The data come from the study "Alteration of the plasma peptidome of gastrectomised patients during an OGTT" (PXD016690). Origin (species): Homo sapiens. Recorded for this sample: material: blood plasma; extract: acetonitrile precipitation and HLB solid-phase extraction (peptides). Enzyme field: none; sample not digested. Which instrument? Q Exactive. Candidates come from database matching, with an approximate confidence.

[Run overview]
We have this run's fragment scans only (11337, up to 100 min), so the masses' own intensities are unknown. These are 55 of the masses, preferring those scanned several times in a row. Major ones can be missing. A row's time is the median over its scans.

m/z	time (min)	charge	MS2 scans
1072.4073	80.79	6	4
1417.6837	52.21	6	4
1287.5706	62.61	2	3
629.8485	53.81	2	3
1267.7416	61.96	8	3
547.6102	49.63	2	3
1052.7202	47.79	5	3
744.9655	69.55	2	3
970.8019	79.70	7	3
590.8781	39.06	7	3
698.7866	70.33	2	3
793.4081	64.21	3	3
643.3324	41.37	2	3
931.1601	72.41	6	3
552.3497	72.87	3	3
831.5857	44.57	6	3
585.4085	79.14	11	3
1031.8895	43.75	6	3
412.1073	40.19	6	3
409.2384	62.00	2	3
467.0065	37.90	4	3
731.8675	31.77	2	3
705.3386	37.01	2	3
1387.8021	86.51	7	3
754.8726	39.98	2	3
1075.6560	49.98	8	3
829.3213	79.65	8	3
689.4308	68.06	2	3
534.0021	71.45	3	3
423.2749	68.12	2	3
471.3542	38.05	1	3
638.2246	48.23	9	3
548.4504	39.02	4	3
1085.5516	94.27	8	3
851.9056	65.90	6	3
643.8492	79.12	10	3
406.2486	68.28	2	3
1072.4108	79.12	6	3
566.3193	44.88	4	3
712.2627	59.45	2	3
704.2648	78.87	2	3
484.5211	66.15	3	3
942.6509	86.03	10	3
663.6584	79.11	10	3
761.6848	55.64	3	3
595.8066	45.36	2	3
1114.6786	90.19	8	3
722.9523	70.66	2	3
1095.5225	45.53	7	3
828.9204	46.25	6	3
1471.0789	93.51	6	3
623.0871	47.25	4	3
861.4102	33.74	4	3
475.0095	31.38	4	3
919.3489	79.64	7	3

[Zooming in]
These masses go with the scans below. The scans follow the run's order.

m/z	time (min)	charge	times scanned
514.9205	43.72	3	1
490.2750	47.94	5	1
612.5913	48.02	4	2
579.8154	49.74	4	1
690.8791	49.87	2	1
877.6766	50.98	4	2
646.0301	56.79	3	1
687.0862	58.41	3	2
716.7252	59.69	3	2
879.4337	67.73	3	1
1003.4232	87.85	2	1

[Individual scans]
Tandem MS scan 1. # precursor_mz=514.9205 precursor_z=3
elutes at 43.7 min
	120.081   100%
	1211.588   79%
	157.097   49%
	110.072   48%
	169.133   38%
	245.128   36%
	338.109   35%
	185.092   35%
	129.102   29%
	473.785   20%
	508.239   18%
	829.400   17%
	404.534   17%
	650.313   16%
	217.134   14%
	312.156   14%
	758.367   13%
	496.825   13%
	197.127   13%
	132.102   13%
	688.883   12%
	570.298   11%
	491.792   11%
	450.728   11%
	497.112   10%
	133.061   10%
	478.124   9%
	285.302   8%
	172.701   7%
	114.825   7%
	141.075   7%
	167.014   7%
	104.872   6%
Call: FPSPVDAAFRQGHN (99%)
Fragment matches: {"120.081": "F immonium", "1211.588": "y11", "157.097": "PS-CO internal", "110.072": "H immonium", "169.133": "PV-CO internal", "245.128": "b2", "185.092": "PS internal", "508.239": "y9++", "829.400": "y7", "404.534": "y11+++", "217.134": "a2", "312.156": "PVD internal", "758.367": "y6", "197.127": "PV internal", "450.728": "y8++", "133.061": "y1"}

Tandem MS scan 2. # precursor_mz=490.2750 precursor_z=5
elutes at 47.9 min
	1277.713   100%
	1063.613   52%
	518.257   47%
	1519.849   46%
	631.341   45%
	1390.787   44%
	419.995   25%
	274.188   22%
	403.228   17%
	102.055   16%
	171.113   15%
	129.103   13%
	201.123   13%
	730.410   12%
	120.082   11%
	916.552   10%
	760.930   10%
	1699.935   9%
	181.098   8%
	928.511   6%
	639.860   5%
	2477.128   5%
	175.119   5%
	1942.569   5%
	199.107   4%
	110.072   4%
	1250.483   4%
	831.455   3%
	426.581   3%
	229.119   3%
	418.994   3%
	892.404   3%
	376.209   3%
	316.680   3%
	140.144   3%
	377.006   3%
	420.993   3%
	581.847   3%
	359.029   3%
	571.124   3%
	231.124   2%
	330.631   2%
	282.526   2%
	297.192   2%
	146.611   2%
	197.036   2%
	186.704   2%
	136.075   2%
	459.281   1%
Call: AGKHVPRAVFVDLEPTVIDEVR (99%)
Fragment matches: {"1277.713": "b12", "1063.613": "b10", "518.257": "y4", "1519.849": "b14", "631.341": "y5", "1390.787": "b13", "274.188": "y2", "403.228": "y3", "102.055": "E immonium", "171.113": "AV internal", "201.123": "TV internal", "730.410": "y6", "120.082": "F immonium", "916.552": "b9", "1699.935": "b16-H2O", "181.098": "PT-H2O internal", "928.511": "y8", "175.119": "y1", "199.107": "PT internal", "110.072": "H immonium", "831.455": "y7", "426.581": "b12+++", "229.119": "DL internal", "376.209": "b4-H2O", "581.847": "b11++"}

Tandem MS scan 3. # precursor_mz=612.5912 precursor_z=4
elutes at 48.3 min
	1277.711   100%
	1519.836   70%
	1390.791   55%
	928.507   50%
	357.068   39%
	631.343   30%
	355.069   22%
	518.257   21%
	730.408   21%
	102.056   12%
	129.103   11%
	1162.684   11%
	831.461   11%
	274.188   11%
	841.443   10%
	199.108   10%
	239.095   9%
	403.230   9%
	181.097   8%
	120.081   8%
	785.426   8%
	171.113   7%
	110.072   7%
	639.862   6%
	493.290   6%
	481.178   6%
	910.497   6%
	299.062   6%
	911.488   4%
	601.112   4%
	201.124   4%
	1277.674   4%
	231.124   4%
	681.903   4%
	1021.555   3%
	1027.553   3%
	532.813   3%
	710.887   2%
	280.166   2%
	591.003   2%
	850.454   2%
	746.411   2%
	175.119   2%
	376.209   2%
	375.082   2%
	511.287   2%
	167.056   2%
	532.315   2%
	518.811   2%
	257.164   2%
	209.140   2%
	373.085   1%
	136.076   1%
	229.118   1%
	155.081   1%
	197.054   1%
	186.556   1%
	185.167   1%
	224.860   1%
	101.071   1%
Same neutral mass as scan 2, in a different charge state and at about the same time. Shared peaks include that scan's y1, y2, y3, y4, y5, y6, y7 and y8.
Call: AGKHVPRAVFVDLEPTVIDEVR (99%)
Fragment matches: {"1277.711": "b12", "1519.836": "b14", "1390.791": "b13", "928.507": "y8", "631.343": "y5", "518.257": "y4", "730.408": "y6", "102.056": "E immonium", "1162.684": "b11", "831.461": "y7", "274.188": "y2", "199.108": "PT internal", "403.230": "y3", "181.097": "PT-H2O internal", "120.081": "F immonium", "171.113": "AV internal", "110.072": "H immonium", "493.290": "b5", "910.497": "y8-H2O", "911.488": "y8-NH3", "201.124": "TV internal", "1027.553": "y18++", "850.454": "b16-H2O++", "175.119": "y1", "376.209": "b4-H2O", "532.315": "b10++", "257.164": "b3", "229.118": "DL internal", "101.071": "a2"}

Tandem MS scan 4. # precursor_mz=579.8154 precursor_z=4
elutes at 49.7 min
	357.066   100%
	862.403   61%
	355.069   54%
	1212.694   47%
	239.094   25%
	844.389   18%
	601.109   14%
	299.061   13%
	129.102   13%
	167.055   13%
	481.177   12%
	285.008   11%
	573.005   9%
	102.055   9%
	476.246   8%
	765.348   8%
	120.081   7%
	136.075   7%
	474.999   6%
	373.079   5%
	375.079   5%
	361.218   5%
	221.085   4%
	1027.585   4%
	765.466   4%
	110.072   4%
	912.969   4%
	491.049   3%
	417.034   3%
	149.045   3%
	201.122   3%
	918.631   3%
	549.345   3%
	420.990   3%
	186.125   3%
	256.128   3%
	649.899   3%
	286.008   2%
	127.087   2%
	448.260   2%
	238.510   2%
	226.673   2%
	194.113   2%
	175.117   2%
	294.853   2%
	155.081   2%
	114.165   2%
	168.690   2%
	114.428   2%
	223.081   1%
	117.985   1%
Call: GKYVPRAILVDLEPGTMDSVR (90%)
Fragment matches: {"862.403": "y8", "1212.694": "b11", "844.389": "y8-H2O", "102.055": "E immonium", "476.246": "y4", "765.348": "y7", "136.075": "Y immonium", "361.218": "y3", "549.345": "b10++", "186.125": "b2", "256.128": "PGT internal", "448.260": "b4", "175.117": "y1"}

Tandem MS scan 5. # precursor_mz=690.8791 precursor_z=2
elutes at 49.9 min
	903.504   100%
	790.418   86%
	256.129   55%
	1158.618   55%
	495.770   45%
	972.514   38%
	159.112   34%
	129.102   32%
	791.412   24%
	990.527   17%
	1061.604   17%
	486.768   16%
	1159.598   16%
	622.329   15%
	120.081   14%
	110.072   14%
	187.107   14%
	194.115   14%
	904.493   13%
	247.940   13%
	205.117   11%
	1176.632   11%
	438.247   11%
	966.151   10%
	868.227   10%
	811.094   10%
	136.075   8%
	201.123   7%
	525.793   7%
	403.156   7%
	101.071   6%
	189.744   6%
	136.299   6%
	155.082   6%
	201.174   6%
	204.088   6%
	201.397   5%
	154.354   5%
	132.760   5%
Call: (ac)-AAPRPSPAISVSVS (90%)
Fragment matches: {"903.504": "b9", "790.418": "b8", "256.129": "SPA internal", "1158.618": "b12-H2O", "495.770": "b10++", "972.514": "b10-H2O", "990.527": "b10", "486.768": "b10-H2O++", "1159.598": "b12-NH3", "622.329": "b6", "187.107": "y2-H2O", "205.117": "y2", "1176.632": "b12", "438.247": "b4", "201.123": "IS internal"}

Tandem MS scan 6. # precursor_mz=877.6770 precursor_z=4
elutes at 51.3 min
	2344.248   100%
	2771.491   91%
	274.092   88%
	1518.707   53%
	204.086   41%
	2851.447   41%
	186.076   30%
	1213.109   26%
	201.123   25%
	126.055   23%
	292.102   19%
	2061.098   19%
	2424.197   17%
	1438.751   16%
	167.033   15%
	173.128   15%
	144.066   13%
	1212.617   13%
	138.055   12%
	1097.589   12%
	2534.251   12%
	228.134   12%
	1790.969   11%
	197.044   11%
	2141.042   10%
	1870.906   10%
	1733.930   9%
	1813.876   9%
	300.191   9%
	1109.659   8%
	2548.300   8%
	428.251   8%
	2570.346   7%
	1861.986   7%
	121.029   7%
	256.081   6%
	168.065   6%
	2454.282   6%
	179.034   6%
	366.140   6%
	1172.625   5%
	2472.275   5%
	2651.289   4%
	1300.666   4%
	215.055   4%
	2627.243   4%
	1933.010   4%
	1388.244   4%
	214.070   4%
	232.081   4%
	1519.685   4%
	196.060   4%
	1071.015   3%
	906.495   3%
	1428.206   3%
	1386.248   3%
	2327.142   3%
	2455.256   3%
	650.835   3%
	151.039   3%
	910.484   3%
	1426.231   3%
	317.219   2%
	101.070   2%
Call: none found

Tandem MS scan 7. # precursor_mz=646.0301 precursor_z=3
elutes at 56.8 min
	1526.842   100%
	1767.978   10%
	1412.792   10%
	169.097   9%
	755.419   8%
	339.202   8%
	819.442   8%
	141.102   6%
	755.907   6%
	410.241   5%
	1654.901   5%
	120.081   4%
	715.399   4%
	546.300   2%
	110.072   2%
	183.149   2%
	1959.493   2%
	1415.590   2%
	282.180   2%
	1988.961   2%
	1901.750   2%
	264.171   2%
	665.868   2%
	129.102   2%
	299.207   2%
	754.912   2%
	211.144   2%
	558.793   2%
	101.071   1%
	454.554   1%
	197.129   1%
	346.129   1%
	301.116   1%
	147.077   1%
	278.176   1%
Call: APLQPVTPLQLFEGRRN (90%)
Fragment matches: {"1526.842": "y13", "1767.978": "y15", "169.097": "b2", "755.419": "y13-NH3++", "339.202": "PLQ internal", "819.442": "y14-NH3++", "141.102": "a2", "410.241": "b4", "1654.901": "y14", "120.081": "F immonium", "715.399": "y12++", "183.149": "PL-CO internal", "282.180": "b3", "264.171": "b3-H2O", "665.868": "y11++", "754.912": "y13-H2O++", "211.144": "PL internal", "101.071": "Q immonium", "197.129": "PV internal"}

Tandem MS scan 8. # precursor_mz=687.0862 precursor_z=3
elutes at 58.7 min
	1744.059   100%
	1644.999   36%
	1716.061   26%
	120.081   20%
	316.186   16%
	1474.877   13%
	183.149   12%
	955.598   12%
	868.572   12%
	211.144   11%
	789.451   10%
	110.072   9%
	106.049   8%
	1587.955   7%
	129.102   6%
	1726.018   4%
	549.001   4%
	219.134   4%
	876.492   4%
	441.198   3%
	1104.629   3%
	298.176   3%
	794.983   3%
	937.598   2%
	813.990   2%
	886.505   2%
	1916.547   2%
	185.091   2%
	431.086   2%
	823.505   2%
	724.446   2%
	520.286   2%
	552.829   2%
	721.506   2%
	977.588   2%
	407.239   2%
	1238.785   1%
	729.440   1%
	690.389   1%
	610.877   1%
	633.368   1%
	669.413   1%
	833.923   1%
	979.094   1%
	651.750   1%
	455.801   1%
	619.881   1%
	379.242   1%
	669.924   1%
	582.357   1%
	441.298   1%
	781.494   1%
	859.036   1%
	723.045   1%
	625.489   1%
Call: KPRLLLFSPSVVHLGVPLS (99%)
Fragment matches: {"1744.059": "b16", "1644.999": "b15", "1716.061": "a16", "120.081": "F immonium", "316.186": "y3", "1474.877": "b13", "183.149": "PL-CO internal", "955.598": "b8", "868.572": "b7", "211.144": "PL internal", "110.072": "H immonium", "106.049": "y1", "1587.955": "b14", "1726.018": "b16-H2O", "219.134": "y2", "1104.629": "y11", "298.176": "y3-H2O", "937.598": "b8-H2O", "813.990": "b15-H2O++", "185.091": "SP internal", "520.286": "PSVVH internal", "552.829": "y11++", "721.506": "b6", "977.588": "b18++", "407.239": "VHLG internal", "1238.785": "b11", "729.440": "b13-NH3++", "610.877": "b11-H2O++", "633.368": "PSVVHL internal", "669.413": "b12++", "619.881": "b11++"}

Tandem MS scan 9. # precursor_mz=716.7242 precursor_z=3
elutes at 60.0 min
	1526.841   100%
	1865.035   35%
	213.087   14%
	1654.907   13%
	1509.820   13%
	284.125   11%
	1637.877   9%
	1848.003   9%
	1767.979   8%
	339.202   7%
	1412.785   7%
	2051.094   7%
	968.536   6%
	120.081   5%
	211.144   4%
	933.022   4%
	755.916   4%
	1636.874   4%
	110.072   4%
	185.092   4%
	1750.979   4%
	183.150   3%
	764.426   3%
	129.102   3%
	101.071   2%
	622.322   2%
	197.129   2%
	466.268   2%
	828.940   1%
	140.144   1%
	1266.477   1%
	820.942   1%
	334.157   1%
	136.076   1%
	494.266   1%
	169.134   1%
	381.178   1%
Compared with scan 7, the neutral mass is about 212.08 Da heavier. Shared peaks include scan 7's y13, y14 and y15. Shifted by that mass: that scan's b2 to 381.178 (b4 here), b3 to 494.266 (b5 here), b4 to 622.322 (b6 here).
Call: PDAPLQPVTPLQLFEGRRN (90%)
Fragment matches: {"1526.841": "y13", "1865.035": "y16", "213.087": "b2", "1654.907": "y14", "1509.820": "y13-NH3", "284.125": "b3", "1637.877": "y14-NH3", "1848.003": "y16-NH3", "1767.979": "y15", "339.202": "PLQ internal", "1412.785": "y12-NH3", "2051.094": "y18", "968.536": "y17++", "120.081": "F immonium", "211.144": "PL internal", "933.022": "y16++", "1636.874": "y14-H2O", "185.092": "a2", "1750.979": "y15-NH3", "183.150": "PL-CO internal", "101.071": "Q immonium", "622.322": "b6", "197.129": "PV internal", "466.268": "a5", "494.266": "b5", "169.134": "PV-CO internal", "381.178": "b4"}

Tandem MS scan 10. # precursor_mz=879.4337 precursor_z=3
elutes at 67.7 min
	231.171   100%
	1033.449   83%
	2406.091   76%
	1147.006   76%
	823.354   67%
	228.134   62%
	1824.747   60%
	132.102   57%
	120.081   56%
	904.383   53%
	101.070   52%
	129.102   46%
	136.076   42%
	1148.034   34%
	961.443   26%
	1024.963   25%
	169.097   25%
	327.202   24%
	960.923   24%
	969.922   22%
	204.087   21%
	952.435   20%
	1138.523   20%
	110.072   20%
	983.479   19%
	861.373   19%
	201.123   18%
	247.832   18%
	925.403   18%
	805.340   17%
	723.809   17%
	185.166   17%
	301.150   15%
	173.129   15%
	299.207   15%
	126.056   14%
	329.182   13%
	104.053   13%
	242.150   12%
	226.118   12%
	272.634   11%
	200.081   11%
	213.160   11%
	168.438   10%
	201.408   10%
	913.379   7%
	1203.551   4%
Call: ESPKEHDPFTYDYQSLQIGGLVI (90%)
Fragment matches: {"231.171": "y2", "1033.449": "b17++", "2406.091": "b21", "1147.006": "b20++", "823.354": "b7", "228.134": "IGG internal", "1824.747": "b15", "132.102": "y1", "120.081": "F immonium", "904.383": "b15-NH3++", "101.070": "Q immonium", "136.076": "Y immonium", "1024.963": "b17-NH3++", "327.202": "GGLV internal", "960.923": "b16-NH3++", "1138.523": "b20-NH3++", "110.072": "H immonium", "201.123": "SL internal", "805.340": "b13++", "723.809": "b12++", "173.129": "SL-CO internal", "213.160": "y2-H2O", "1203.551": "b21++"}

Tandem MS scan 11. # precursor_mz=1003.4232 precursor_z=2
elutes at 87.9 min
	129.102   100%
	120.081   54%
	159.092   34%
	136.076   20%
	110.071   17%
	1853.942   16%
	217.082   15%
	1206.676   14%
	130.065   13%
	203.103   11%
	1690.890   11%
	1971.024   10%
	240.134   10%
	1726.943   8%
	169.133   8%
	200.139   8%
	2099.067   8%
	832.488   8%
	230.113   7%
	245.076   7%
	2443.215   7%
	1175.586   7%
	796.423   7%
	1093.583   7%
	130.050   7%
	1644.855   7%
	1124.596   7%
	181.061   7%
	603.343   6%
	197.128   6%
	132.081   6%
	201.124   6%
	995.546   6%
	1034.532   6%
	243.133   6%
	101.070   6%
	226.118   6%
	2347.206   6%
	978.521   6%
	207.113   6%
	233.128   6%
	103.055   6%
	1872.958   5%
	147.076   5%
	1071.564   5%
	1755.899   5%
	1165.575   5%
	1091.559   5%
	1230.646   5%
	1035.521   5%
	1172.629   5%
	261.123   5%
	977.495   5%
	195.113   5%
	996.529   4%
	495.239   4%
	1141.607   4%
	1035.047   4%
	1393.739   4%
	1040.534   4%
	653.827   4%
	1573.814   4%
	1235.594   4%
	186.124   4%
Call: no reliable match

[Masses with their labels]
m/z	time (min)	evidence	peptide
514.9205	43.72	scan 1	FPSPVDAAFRQGHN
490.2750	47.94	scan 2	AGKHVPRAVFVDLEPTVIDEVR
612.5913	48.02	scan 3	AGKHVPRAVFVDLEPTVIDEVR
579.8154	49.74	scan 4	GKYVPRAILVDLEPGTMDSVR
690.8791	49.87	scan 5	(ac)-AAPRPSPAISVSVS
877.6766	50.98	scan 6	no label
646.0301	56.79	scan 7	APLQPVTPLQLFEGRRN
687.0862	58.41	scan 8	KPRLLLFSPSVVHLGVPLS
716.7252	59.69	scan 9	PDAPLQPVTPLQLFEGRRN
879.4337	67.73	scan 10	ESPKEHDPFTYDYQSLQIGGLVI
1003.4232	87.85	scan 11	no label